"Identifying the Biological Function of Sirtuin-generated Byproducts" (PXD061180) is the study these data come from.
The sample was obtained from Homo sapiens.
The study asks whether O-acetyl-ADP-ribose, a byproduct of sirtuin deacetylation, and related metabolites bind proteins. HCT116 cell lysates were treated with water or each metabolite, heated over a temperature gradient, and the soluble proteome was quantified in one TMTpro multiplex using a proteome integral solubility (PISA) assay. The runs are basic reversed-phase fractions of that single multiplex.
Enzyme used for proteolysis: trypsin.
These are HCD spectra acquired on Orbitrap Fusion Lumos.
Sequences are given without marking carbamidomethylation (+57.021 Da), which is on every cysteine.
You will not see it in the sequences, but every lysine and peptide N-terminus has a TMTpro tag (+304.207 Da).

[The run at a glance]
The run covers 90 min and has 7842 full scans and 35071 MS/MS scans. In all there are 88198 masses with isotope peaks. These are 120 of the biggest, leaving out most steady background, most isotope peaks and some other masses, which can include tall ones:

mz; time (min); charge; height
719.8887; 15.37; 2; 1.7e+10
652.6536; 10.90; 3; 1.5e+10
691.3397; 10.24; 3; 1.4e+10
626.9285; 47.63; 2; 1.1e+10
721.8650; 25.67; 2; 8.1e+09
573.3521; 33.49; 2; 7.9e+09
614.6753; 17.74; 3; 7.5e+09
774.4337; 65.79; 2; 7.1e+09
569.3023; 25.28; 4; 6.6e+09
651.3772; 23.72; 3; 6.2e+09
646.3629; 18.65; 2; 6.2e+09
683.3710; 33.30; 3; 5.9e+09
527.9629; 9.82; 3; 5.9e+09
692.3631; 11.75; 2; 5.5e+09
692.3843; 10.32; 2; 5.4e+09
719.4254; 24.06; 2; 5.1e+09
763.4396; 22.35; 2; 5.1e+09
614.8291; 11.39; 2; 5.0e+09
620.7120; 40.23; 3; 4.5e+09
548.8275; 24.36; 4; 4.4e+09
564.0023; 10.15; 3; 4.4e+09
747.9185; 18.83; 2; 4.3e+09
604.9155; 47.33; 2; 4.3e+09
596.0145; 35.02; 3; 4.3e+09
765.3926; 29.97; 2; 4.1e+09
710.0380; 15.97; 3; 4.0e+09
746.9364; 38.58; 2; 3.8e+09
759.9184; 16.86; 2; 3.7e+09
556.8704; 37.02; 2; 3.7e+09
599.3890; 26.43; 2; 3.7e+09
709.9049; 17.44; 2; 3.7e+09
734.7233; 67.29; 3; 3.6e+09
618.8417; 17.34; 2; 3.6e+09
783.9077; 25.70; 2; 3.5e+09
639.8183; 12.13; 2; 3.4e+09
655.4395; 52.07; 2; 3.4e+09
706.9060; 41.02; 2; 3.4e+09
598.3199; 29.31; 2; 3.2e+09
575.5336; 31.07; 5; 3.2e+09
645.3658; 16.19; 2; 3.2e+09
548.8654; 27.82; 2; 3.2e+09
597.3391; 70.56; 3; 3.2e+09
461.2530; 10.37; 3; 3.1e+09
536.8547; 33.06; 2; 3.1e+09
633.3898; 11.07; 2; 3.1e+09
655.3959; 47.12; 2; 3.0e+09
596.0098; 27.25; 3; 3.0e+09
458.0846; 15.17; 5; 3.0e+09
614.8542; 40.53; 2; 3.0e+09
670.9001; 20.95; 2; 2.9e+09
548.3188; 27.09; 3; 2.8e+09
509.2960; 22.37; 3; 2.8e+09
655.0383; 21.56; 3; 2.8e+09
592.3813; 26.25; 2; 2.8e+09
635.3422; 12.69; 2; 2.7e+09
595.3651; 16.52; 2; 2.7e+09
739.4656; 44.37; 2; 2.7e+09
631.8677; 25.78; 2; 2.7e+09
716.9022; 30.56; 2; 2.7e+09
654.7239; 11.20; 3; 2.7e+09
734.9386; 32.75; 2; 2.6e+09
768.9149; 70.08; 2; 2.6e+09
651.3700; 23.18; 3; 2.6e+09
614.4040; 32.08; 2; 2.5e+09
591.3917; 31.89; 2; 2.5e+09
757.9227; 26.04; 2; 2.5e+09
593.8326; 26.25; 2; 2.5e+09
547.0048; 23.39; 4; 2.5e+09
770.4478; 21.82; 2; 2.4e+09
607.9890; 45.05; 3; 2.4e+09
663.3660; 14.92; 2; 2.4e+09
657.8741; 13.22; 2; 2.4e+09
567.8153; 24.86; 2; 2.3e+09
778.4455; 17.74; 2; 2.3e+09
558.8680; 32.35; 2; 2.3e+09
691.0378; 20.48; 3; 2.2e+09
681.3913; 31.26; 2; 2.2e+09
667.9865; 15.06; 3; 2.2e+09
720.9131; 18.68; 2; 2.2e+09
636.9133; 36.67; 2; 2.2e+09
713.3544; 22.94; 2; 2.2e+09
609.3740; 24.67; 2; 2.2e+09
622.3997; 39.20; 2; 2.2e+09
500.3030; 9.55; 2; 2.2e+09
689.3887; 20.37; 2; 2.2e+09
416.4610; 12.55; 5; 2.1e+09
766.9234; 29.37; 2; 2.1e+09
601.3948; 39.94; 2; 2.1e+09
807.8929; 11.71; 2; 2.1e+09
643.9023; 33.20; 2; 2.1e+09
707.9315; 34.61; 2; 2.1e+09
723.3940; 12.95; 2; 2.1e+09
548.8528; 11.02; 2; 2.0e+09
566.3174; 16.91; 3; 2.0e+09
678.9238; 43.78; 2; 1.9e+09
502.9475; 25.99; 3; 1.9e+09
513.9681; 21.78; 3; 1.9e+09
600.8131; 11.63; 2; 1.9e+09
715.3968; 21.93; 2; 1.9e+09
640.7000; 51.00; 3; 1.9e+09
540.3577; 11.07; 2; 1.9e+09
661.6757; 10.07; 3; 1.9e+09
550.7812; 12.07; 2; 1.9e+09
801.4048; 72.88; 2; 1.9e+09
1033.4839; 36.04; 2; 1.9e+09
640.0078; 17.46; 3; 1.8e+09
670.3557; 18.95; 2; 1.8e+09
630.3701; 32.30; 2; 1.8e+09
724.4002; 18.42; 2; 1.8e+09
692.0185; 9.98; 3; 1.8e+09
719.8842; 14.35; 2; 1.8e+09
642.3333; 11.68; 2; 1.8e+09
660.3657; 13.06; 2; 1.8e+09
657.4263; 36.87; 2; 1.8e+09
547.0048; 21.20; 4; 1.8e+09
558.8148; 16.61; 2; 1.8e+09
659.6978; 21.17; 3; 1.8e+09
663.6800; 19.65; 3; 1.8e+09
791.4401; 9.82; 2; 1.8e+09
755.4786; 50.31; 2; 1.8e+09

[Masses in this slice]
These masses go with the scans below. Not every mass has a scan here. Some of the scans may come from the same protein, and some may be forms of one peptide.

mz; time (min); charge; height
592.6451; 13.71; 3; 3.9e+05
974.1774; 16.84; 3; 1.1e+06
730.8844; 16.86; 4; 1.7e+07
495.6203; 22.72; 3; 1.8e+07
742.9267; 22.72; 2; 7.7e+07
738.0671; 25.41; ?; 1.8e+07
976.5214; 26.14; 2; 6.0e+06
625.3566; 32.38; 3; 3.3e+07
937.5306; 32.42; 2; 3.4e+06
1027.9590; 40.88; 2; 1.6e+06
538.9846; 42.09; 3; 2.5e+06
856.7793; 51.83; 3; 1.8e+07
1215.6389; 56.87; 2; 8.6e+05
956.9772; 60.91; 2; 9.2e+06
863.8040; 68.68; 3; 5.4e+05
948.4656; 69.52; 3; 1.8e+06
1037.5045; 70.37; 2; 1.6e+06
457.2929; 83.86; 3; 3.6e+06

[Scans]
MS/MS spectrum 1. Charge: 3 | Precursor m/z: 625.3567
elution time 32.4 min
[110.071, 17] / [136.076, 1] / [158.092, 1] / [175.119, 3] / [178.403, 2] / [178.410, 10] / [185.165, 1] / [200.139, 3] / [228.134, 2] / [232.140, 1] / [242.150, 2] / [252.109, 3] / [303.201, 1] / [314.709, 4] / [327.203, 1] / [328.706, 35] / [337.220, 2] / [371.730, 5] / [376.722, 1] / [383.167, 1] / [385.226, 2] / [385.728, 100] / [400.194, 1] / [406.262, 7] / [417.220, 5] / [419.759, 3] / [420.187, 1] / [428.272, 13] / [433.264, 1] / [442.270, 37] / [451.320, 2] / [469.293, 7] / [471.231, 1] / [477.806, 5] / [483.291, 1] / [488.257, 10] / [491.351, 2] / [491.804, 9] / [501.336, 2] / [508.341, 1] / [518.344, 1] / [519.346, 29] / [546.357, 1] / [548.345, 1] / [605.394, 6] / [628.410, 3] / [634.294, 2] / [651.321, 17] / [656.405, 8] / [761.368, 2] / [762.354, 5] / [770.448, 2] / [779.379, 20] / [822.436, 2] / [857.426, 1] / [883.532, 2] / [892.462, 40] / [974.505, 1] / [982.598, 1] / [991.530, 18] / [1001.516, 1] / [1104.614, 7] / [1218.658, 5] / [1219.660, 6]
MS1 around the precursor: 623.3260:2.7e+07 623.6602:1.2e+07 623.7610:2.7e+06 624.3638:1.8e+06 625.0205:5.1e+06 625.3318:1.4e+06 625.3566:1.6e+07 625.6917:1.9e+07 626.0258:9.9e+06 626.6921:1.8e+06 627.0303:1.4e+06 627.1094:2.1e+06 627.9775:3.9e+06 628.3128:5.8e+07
Peak assignments:
175.12	y1+
232.14	y2+
417.22	y4+
488.26	y5+
651.32	y6+
779.38	y7+
892.46	y8+
991.53	y9+
1104.61	y10+
1218.66	y11+
406.26	b1+
519.35	b2+
656.41	b3+
328.71	b3++
770.45	b4+
385.73	b4++
883.53	b5+
442.27	b5++
982.60	b6+
491.80	b6++
548.35	b7++
158.09	y1-NH3+
400.19	y4-NH3+
471.23	y5-NH3+
634.29	y6-NH3+
762.35	y7-NH3+
974.51	y9-NH3+
501.34	b2-H2O+
376.72	b4-H2O++
433.26	b5-H2O++
483.29	b6-NH3++
491.35	a2+
628.41	a3+
200.14	internal NL-CO
228.13	internal NL
242.15	internal IQ
252.11	internal HN
327.20	internal NLV
420.19	internal QYAG
110.07	imm H
136.08	imm Y
1219.66	y11+ 13C
Candidate: TLHNLVIQYAGQGR (confidence 99%)

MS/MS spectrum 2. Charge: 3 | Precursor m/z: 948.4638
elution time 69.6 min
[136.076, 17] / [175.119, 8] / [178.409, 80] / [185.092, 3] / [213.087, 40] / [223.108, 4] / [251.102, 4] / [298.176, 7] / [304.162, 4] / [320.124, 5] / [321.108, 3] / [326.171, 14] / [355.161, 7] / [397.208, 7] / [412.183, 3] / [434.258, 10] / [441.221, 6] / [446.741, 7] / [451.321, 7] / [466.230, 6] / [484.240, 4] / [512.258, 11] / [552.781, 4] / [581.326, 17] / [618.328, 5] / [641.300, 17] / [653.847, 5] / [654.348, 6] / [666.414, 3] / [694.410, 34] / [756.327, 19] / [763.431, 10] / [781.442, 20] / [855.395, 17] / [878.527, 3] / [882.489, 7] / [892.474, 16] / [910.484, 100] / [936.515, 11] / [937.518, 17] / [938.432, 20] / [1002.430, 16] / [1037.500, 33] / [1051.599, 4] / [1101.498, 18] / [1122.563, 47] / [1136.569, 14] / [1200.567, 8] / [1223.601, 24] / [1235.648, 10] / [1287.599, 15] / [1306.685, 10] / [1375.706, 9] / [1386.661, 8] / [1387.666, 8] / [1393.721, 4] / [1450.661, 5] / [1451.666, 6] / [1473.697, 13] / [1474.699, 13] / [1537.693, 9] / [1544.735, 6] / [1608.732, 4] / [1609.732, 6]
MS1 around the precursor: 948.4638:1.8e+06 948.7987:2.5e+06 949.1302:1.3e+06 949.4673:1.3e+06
Peak assignments:
175.12	y1+
304.16	y2+
441.22	y3+
512.26	y4+
641.30	y5+
756.33	y6+
855.40	y7+
1002.43	y8+
1101.50	y9+
1200.57	y10+
1287.60	y11+
1450.66	y12+
1537.69	y13+
1608.73	y14+
434.26	b1+
581.33	b2+
694.41	b3+
781.44	b4+
910.48	b5+
1122.56	b7+
1235.65	b8+
1306.69	b9+
1393.72	b10+
938.43	y8-CH4SO+
1037.50	y9-CH4SO+
1136.57	y10-CH4SO+
1223.60	y11-CH4SO+
1386.66	y12-CH4SO+
1473.70	y13-CH4SO+
1544.74	y14-CH4SO+
763.43	b4-H2O+
892.47	b5-H2O+
1375.71	b10-H2O+
666.41	a3+
882.49	a5+
185.09	internal PD-CO
213.09	internal PD
223.11	internal SY-CO
251.10	internal SY
326.17	internal PDL
397.21	internal PDLA
484.24	internal PDLAS
136.08	imm Y
1387.67	y12-CH4SO+ 13C
1451.67	y12+ 13C
1474.70	y13-CH4SO+ 13C
1609.73	y14+ 13C
Candidate: EFLSEPDLASYSVVM(+15.99)VDEAHER (confidence 99%)

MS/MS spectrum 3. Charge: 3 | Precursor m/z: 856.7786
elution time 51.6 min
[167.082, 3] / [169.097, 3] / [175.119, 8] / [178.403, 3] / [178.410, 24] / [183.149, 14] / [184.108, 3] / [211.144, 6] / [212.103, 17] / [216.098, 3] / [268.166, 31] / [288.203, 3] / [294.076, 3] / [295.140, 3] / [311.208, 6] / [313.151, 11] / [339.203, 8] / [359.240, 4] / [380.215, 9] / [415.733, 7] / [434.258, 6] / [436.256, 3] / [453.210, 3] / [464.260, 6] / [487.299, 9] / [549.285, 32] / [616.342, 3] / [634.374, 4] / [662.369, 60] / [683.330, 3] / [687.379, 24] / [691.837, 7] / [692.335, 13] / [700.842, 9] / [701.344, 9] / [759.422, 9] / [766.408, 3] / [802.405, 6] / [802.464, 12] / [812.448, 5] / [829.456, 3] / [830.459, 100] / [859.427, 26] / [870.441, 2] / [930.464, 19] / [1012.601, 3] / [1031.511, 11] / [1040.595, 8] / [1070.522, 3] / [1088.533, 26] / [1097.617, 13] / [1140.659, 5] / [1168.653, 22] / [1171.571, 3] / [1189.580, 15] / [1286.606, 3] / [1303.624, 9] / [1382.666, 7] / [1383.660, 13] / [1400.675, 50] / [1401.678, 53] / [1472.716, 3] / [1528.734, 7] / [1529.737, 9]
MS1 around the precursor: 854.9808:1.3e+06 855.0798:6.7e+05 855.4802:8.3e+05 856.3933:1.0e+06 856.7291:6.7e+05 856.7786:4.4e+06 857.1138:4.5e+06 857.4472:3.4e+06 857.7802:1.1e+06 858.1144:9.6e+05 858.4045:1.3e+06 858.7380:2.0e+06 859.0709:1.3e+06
Peak assignments:
175.12	y1+
288.20	y2+
359.24	y3+
487.30	y4+
616.34	y5+
687.38	y6+
802.41	y7+
859.43	y8+
930.46	y9+
1031.51	y10+
1088.53	y11+
1189.58	y12+
1303.62	y13+
1400.68	y14+
700.84	y14++
1528.73	y16+
434.26	b1+
549.29	b2+
662.37	b3+
759.42	b4+
830.46	b5+
1040.60	b7+
1097.62	b8+
1168.65	b9+
1070.52	y11-H2O+
1171.57	y12-H2O+
1286.61	y13-NH3+
1382.67	y14-H2O+
1383.66	y14-NH3+
691.84	y14-H2O++
692.34	y14-NH3++
812.45	b5-H2O+
634.37	a3+
802.46	a5+
1012.60	a7+
1140.66	a9+
169.10	internal PA
183.15	internal LP-CO
184.11	internal PN-CO
211.14	internal LP
212.10	internal PN
216.10	internal NT
268.17	internal PLG
295.14	internal PNT-H2O
313.15	internal PNT
339.20	internal APLG
436.26	internal PAPLG
701.34	y14++ 13C
1401.68	y14+ 13C
1529.74	y16+ 13C
Candidate: EDLPAPLGAPNTGTAGDAEQALR (confidence 99%)

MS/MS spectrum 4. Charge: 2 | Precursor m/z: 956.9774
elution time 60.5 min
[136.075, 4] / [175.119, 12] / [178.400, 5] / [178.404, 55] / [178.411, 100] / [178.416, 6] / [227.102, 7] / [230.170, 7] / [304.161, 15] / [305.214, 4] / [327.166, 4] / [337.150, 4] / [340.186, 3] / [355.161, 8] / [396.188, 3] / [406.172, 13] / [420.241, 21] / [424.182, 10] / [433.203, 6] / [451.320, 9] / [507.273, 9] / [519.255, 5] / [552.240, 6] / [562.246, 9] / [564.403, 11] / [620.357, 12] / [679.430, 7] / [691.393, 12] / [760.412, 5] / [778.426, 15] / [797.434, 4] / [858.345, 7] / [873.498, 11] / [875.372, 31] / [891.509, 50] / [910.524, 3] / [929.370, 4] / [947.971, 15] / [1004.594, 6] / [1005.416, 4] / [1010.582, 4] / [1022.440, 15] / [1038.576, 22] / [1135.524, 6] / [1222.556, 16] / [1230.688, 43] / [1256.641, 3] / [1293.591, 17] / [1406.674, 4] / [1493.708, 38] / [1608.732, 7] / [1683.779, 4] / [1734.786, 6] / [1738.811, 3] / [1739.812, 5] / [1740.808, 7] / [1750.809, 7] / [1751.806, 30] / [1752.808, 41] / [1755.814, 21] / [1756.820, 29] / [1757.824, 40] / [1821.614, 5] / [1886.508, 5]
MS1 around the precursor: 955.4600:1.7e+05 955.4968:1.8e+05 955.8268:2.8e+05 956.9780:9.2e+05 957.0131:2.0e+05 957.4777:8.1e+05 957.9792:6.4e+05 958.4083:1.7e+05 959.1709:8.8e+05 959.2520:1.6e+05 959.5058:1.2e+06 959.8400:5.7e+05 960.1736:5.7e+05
Peak assignments:
175.12	y1+
304.16	y2+
433.20	y3+
562.25	y4+
875.37	y7+
1022.44	y8+
1135.52	y9+
1222.56	y10+
1293.59	y11+
1406.67	y12+
1493.71	y13+
420.24	b1+
507.27	b2+
620.36	b3+
691.39	b4+
778.43	b5+
891.51	b6+
1038.58	b7+
858.35	y7-NH3+
1005.42	y8-NH3+
760.41	b5-H2O+
873.50	b6-H2O+
1010.58	a7+
947.97	precursor-H2O++
305.21	intact tag
Candidate: DSLASLFPSEEEER (confidence 99%)

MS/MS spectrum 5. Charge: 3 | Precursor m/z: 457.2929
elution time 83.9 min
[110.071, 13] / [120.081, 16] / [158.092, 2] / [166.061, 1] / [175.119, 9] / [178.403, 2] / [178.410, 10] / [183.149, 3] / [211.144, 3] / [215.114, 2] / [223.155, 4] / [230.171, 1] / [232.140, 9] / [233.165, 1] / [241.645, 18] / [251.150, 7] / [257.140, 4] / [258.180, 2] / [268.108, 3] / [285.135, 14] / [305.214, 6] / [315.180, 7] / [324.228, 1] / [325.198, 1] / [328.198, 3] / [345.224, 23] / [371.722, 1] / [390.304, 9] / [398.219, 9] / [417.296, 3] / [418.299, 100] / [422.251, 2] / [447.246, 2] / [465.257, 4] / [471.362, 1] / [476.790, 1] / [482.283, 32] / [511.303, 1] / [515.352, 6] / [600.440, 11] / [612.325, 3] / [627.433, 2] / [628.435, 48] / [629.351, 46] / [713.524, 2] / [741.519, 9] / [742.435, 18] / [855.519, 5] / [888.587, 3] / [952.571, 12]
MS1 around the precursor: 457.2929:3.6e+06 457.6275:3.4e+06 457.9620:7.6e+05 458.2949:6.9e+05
Peak assignments:
175.12	y1+
232.14	y2+
345.22	y3+
482.28	y4+
241.65	y4++
629.35	y5+
315.18	y5++
742.44	y6+
371.72	y6++
855.52	y7+
952.57	y8+
476.79	y8++
418.30	b1+
515.35	b2+
628.44	b3+
741.52	b4+
888.59	b5+
158.09	y1-NH3+
215.11	y2-NH3+
328.20	y3-NH3+
465.26	y4-NH3+
612.33	y5-NH3+
390.30	a1+
600.44	a3+
713.52	a4+
183.15	internal PL-CO
211.14	internal PL
223.16	internal HL-CO
251.15	internal HL
257.14	internal FH-CO
285.14	internal FH
324.23	internal PLI
398.22	internal IFH
511.30	internal LIFH
110.07	imm H
120.08	imm F
305.21	intact tag
Candidate: LPLIFHLGR (confidence 99%)

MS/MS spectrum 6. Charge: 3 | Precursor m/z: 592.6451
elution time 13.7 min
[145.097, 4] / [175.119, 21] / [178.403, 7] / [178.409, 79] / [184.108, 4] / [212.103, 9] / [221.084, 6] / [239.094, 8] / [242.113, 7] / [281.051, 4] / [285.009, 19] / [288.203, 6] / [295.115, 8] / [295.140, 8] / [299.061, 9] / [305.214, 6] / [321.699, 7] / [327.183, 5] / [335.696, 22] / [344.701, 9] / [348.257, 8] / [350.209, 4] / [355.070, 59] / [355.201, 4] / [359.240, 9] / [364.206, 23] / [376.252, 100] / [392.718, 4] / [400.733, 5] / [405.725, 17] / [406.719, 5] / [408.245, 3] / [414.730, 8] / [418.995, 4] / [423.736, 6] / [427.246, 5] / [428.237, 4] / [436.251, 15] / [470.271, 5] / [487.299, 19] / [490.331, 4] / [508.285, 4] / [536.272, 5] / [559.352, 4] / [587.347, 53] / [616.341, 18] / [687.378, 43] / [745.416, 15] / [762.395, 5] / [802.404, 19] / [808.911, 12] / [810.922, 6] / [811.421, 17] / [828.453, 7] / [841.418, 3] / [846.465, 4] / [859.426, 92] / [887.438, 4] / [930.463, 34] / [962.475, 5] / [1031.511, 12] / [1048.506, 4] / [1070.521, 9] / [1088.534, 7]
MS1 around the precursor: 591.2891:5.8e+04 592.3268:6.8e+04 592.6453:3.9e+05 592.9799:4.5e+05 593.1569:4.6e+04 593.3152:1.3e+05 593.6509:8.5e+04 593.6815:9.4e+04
Relative to scan 3, this peptide measures about 792.40 Da lighter. Shared peaks include scan 3's y4+, y5+, y6+, y7+, y8+, y9+, y10+ and y11+. Moved by the same mass: scan 3's b9+ to 376.25 (b1+ here).
Peak assignments:
175.12	y1+
288.20	y2+
359.24	y3+
487.30	y4+
616.34	y5+
687.38	y6+
802.40	y7+
859.43	y8+
930.46	y9+
1031.51	y10+
1088.53	y11+
376.25	b1+
587.35	b3+
745.42	b5+
846.47	b6+
470.27	y4-NH3+
841.42	y8-H2O+
1070.52	y11-H2O+
828.45	b6-H2O+
348.26	a1+
559.35	a3+
184.11	internal PN-CO
212.10	internal PN
305.21	intact tag
Candidate: APNTGTAGDAEQALR (confidence 99%)

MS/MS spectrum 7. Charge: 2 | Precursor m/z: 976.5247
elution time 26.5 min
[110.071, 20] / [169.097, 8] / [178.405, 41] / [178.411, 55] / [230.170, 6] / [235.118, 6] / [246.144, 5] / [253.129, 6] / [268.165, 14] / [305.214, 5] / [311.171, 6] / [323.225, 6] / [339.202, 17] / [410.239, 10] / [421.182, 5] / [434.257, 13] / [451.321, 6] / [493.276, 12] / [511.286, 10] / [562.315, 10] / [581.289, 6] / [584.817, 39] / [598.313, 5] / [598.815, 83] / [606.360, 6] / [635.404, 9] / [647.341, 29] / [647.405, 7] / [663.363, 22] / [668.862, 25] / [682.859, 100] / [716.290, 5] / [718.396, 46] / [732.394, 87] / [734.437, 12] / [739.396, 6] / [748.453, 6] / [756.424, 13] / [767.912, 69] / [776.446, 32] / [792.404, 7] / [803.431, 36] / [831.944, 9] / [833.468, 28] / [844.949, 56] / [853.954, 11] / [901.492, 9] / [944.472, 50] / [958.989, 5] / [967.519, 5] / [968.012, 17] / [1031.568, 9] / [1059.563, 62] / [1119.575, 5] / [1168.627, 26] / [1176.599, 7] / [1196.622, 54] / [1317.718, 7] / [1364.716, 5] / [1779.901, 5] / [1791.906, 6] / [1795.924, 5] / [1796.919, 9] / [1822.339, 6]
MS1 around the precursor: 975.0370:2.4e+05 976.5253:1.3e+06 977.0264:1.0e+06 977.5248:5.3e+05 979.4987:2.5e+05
Peak assignments:
246.14	y2+
756.42	y8+
1119.58	y11+
1176.60	y12+
434.26	b1+
562.32	b2+
663.36	b3+
776.45	b4+
833.47	b5+
1059.56	b7+
1196.62	b8+
598.82	b8++
647.34	b9++
1364.72	b10+
682.86	b10++
732.39	b11++
767.91	b12++
803.43	b13++
853.95	b14++
739.40	y8-NH3+
844.95	b14-H2O++
901.49	b15-H2O++
748.45	a4+
1031.57	a7+
1168.63	a8+
967.52	precursor-H2O++
968.01	precursor-NH3++
169.10	internal PA
235.12	internal HP
268.17	internal LGP
339.20	internal PAVA
410.24	internal PAVAA
421.18	internal GPEH
511.29	internal PAVAAT
110.07	imm H
305.21	intact tag
Candidate: EQTLGPEHPAVAATLN (confidence 99%)

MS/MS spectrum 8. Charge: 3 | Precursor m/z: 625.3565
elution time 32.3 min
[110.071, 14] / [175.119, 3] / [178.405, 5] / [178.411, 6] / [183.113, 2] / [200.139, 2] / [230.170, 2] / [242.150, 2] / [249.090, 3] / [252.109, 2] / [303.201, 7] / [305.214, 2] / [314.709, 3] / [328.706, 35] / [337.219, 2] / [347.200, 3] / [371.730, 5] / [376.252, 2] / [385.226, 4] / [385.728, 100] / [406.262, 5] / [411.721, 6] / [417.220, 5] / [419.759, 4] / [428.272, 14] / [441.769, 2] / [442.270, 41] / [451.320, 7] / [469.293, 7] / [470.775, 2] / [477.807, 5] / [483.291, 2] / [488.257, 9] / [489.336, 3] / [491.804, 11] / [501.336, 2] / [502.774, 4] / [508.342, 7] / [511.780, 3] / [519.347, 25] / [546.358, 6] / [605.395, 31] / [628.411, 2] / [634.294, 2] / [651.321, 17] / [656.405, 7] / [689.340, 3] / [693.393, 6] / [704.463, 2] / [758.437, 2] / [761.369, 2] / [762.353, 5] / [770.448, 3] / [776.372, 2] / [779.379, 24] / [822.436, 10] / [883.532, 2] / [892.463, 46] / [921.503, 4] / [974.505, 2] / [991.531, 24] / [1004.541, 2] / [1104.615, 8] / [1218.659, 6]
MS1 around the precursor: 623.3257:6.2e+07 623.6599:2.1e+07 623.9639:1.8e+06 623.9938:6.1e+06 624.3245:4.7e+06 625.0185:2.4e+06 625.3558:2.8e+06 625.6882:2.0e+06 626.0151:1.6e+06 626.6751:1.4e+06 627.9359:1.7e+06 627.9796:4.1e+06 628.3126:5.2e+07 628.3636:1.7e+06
Same precursor as scan 1 and at about the same time. Recurring here: scan 1's y4+, y5+, y6+, y7+, y8+, y9+, y10+ and y11+.
Peak assignments:
175.12	y1+
417.22	y4+
488.26	y5+
651.32	y6+
779.38	y7+
892.46	y8+
991.53	y9+
1104.62	y10+
1218.66	y11+
406.26	b1+
519.35	b2+
656.41	b3+
328.71	b3++
770.45	b4+
385.73	b4++
883.53	b5+
442.27	b5++
491.80	b6++
634.29	y6-NH3+
762.35	y7-NH3+
974.51	y9-NH3+
501.34	b2-H2O+
483.29	b6-NH3++
628.41	a3+
242.15	internal IQ
252.11	internal HN
110.07	imm H
305.21	intact tag
Candidate: TLHNLVIQYAGQGR (confidence 99%)

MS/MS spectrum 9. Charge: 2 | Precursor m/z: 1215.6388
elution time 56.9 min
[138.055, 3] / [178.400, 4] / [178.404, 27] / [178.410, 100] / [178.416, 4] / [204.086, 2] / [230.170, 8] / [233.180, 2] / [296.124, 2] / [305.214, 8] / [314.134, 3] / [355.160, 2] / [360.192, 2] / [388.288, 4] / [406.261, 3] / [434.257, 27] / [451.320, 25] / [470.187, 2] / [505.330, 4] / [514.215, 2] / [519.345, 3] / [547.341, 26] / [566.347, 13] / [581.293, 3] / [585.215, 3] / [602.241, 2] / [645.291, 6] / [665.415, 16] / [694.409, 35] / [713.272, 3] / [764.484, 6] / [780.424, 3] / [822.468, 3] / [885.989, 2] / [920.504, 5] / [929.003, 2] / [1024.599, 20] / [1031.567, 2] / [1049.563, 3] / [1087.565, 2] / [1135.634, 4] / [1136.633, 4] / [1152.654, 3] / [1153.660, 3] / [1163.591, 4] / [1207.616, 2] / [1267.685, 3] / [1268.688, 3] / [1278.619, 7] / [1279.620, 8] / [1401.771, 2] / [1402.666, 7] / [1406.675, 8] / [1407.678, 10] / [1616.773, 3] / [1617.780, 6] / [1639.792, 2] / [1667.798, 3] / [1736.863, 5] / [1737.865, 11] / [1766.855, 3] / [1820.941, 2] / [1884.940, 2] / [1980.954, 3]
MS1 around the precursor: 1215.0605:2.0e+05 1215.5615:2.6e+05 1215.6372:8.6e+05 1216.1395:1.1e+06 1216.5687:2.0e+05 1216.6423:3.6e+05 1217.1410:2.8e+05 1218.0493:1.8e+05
Peak assignments:
451.32	y1+
566.35	y2+
665.42	y3+
764.48	y4+
1024.60	y6+
1152.65	y7+
1267.69	y8+
1736.86	y12+
434.26	b1+
547.34	b2+
694.41	b3+
920.50	b5+
1163.59	b7+
1278.62	b8+
1406.68	b9+
1135.63	y7-NH3+
406.26	a1+
519.35	a2+
355.16	internal PEQ
360.19	internal PYV
470.19	internal PEQD
585.22	internal PEQDD
713.27	internal PEQDDQ
305.21	intact tag
1136.63	y7-NH3+ 13C
1153.66	y7+ 13C
1268.69	y8+ 13C
1279.62	b8+ 13C
1407.68	b9+ 13C
1737.87	y12+ 13C
Candidate: EIFPEQDDQPYVVDK (confidence 99%)

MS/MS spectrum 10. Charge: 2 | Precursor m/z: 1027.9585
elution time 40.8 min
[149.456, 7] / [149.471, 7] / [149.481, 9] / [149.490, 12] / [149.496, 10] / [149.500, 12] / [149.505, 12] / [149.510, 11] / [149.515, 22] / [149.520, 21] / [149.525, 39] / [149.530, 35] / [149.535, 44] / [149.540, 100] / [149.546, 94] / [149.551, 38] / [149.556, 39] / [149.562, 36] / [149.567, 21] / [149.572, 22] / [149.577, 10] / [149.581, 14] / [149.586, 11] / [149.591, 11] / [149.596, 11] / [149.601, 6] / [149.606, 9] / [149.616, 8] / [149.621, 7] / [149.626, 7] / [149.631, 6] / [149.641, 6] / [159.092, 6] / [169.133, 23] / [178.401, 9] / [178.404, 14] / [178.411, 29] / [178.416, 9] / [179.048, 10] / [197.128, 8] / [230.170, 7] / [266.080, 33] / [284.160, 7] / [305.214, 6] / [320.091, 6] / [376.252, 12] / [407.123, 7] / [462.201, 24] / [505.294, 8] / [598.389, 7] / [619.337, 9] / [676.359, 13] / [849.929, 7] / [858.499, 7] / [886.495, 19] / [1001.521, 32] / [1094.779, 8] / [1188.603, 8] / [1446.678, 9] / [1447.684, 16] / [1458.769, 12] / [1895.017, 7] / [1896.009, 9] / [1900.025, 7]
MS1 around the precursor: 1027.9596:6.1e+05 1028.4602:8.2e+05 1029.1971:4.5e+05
Peak assignments:
179.05	y1+
266.08	y2+
462.20	y4+
376.25	b1+
505.29	b2+
619.34	b3+
676.36	b4+
886.50	b6+
1001.52	b7+
1446.68	b11+
858.50	a6+
159.09	imm W
305.21	intact tag
Candidate: AENGPIDWSGDM(+15.99)PVSC (confidence 98%)

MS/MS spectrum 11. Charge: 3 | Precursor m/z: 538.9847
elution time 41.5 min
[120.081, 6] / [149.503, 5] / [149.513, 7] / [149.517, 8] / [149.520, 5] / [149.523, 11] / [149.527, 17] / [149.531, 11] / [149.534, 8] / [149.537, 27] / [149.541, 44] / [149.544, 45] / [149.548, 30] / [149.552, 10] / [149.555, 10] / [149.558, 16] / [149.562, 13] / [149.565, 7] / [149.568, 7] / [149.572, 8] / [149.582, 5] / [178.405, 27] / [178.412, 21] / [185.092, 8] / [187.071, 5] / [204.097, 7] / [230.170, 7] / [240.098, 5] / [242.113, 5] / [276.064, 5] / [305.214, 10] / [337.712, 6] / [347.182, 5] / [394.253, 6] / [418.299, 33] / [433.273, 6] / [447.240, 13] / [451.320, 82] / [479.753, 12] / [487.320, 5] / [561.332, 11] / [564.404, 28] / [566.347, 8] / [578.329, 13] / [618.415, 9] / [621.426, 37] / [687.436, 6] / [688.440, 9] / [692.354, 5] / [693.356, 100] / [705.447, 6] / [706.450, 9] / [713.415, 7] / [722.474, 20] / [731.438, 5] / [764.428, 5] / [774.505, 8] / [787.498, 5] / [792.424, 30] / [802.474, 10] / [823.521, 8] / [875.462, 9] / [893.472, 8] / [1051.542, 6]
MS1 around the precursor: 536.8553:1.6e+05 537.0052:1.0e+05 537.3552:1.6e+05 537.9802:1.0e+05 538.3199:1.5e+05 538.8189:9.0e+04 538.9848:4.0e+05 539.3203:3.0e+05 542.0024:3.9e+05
Peak assignments:
451.32	y1+
564.40	y2+
621.43	y3+
722.47	y4+
823.52	y5+
418.30	b1+
578.33	b2+
693.36	b3+
792.42	b4+
893.47	b5+
1051.54	b7+
705.45	y4-NH3+
875.46	b5-H2O+
764.43	a4+
276.06	internal CD
305.21	intact tag
Candidate: LCDVTTGLK (confidence 99%)

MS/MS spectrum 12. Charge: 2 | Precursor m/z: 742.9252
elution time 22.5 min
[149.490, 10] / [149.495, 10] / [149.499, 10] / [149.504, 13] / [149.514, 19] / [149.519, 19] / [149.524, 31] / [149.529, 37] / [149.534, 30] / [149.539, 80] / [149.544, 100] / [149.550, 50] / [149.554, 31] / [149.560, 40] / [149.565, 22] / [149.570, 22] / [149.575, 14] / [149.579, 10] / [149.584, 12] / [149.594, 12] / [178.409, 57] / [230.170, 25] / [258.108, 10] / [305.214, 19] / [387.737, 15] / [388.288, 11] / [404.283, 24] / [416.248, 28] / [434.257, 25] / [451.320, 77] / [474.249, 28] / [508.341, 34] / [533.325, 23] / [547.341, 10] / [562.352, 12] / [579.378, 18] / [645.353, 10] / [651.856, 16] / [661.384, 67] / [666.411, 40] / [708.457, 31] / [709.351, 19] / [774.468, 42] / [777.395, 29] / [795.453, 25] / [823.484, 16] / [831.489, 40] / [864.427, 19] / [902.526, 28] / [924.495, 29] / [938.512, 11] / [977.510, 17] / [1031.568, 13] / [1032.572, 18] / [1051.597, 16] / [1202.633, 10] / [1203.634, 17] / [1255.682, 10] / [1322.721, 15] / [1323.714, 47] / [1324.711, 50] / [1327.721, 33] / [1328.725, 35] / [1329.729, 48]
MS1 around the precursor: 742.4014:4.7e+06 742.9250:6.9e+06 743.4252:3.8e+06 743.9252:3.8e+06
Peak assignments:
451.32	y1+
508.34	y2+
708.46	y4+
823.48	y5+
938.51	y6+
1051.60	y7+
434.26	b1+
547.34	b2+
777.40	b4+
864.43	b5+
977.51	b6+
305.21	intact tag
Candidate: EIDDSIGK (confidence 99%)

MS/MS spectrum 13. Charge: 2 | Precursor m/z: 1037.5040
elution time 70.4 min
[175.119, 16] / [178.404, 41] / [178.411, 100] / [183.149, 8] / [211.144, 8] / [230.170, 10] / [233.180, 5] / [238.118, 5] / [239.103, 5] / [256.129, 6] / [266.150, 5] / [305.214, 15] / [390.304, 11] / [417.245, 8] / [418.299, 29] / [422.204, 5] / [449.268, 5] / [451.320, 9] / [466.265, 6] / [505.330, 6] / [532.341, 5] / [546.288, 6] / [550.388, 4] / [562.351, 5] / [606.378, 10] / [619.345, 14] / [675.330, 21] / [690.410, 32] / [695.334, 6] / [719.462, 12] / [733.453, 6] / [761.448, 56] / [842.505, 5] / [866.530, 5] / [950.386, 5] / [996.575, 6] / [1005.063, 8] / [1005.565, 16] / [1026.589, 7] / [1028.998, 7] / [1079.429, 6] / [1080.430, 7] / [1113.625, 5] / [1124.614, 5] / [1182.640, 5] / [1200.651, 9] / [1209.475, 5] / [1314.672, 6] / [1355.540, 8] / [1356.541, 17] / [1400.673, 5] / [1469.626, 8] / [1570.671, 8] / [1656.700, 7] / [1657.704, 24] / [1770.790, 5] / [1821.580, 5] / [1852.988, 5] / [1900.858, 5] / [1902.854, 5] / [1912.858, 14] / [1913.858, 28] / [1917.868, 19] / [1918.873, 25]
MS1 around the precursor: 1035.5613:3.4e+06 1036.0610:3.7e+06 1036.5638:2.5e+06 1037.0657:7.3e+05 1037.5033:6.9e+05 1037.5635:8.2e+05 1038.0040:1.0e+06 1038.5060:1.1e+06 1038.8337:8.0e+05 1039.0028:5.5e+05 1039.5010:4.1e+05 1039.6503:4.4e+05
Peak assignments:
175.12	y1+
417.25	y3+
546.29	y4+
675.33	y5+
950.39	y7+
1079.43	y8+
1355.54	y10+
1656.70	y13+
418.30	b1+
505.33	b2+
606.38	b3+
719.46	b4+
866.53	b5+
1124.61	b7+
390.30	a1+
305.21	intact tag
1080.43	y8+ 13C
Candidate: LSTIFEECDEELER (confidence 99%)

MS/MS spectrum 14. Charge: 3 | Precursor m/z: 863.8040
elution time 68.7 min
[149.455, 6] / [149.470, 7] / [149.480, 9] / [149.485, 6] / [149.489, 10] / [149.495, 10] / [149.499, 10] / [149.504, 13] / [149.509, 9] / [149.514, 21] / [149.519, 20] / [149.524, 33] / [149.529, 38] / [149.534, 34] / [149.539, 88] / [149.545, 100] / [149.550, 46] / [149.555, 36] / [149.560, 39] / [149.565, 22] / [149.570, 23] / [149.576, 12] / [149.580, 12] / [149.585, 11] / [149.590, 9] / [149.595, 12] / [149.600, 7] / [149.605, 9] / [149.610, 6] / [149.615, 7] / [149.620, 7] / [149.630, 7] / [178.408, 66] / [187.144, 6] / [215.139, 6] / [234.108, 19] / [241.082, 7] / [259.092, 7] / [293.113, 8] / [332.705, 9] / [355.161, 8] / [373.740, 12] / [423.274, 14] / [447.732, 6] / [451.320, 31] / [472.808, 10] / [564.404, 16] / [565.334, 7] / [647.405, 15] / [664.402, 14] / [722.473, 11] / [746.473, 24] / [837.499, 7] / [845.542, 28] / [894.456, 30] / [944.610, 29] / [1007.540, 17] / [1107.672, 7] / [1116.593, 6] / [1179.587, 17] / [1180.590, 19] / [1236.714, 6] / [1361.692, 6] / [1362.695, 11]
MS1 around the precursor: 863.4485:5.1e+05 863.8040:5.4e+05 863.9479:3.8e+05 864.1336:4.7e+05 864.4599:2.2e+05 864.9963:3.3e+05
Peak assignments:
451.32	y1+
564.40	y2+
722.47	y4+
837.50	y5+
647.41	b3+
746.47	b4+
845.54	b5+
944.61	b6+
1107.67	b7+
1236.71	b8+
Candidate: TLQVVVYEEEEEDGTLK (confidence 90%)

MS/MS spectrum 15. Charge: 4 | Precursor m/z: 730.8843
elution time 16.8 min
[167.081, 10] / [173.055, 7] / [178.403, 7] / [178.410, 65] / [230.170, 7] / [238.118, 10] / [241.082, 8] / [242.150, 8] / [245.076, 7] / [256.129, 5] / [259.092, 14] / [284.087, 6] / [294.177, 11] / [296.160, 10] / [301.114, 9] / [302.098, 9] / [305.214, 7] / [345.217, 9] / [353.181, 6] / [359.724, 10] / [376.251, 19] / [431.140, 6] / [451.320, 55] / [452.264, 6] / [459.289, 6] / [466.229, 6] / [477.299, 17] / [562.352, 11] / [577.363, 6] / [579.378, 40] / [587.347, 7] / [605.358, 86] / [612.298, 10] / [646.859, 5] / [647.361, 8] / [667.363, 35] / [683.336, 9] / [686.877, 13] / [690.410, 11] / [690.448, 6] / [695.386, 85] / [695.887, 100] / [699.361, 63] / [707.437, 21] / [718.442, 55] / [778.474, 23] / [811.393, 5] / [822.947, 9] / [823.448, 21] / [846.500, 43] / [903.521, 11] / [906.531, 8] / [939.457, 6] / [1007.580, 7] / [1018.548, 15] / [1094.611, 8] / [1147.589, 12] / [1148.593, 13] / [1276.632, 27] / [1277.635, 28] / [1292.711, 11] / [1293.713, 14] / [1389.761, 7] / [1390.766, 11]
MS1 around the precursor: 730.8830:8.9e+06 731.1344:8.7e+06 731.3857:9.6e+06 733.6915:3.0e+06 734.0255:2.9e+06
Peak assignments:
451.32	y1+
579.38	y2+
707.44	y3+
778.47	y4+
906.53	y5+
1007.58	y6+
1094.61	y7+
1292.71	y9+
646.86	y9++
1389.76	y10+
695.39	y10++
822.95	y13++
376.25	b1+
477.30	b2+
605.36	b3+
718.44	b4+
846.50	b5+
903.52	b6+
1018.55	b7+
1147.59	b8+
1276.63	b9+
562.35	y2-NH3+
690.41	y3-NH3+
686.88	y10-NH3++
459.29	b2-H2O+
587.35	b3-H2O+
577.36	a3+
690.45	a4+
173.06	internal GD
238.12	internal PSA-H2O
241.08	internal EE-H2O
242.15	internal QL
245.08	internal DE
256.13	internal PSA
259.09	internal EE
284.09	internal GDE-H2O
296.16	internal PPT
301.11	internal QGD
302.10	internal GDE
353.18	internal PSAP
431.14	internal GDEE
612.30	internal PPTSTQ
305.21	intact tag
647.36	y9++ 13C
695.89	y10++ 13C
1148.59	b8+ 13C
1277.64	b9+ 13C
1293.71	y9+ 13C
1390.77	y10+ 13C
Candidate: ATQLQGDEEPSAPPTSTQAQQK (confidence 99%)

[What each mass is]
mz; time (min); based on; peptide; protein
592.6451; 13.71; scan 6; APNTGTAGDAEQALR; KLC3
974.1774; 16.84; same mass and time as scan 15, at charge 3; ATQLQGDEEPSAPPTSTQAQQK; DHX16
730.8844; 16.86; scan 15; ATQLQGDEEPSAPPTSTQAQQK; DHX16
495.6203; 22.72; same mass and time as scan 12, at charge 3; EIDDSIGK; GALNS
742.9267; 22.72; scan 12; EIDDSIGK; GALNS
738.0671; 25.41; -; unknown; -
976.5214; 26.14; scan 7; EQTLGPEHPAVAATLN; KLC3
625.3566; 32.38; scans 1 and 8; TLHNLVIQYAGQGR; KLC3
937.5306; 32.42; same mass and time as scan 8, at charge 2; TLHNLVIQYAGQGR; KLC3
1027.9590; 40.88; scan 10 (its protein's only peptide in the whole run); AENGPIDWSGDM(+15.99)PVSC; TBK1 (rests on one peptide)
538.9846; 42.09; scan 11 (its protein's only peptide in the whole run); LCDVTTGLK; CFAP97 (rests on one peptide)
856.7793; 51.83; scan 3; EDLPAPLGAPNTGTAGDAEQALR; KLC3
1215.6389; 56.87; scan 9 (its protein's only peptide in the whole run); EIFPEQDDQPYVVDK; RESF1 (rests on one peptide)
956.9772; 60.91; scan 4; DSLASLFPSEEEER; KLC3
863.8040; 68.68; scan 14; TLQVVVYEEEEEDGTLK; KIAA1217
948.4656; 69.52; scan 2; EFLSEPDLASYSVVM(+15.99)VDEAHER; DHX16
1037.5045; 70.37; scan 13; LSTIFEECDEELER; KIAA1217
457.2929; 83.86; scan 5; LPLIFHLGR; GALNS

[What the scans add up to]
- Scans 1, 3, 4, 6, 7 and 8: 5 peptides of Kinesin light chain 3 (KLC3, Q6P597). These scans cover residues 172-185, 209-222, 280-295 and 405-427 of its 504 residues.
- Scans 2 and 15: 2 peptides of Pre-mRNA-splicing factor ATP-dependent RNA helicase DHX16 (DHX16, O60231). These scans cover residues 368-389 and 504-525 of its 1041 residues.
- Scans 5 and 12: 2 peptides of N-acetylgalactosamine-6-sulfatase (GALNS, P34059). These scans cover residues 260-267 and 438-446 of its 522 residues.
- Scans 13 and 14: 2 peptides of Sickle tail protein homolog (KIAA1217, Q5T5P2). These scans cover residues 1460-1473 and 1599-1615 of its 1943 residues.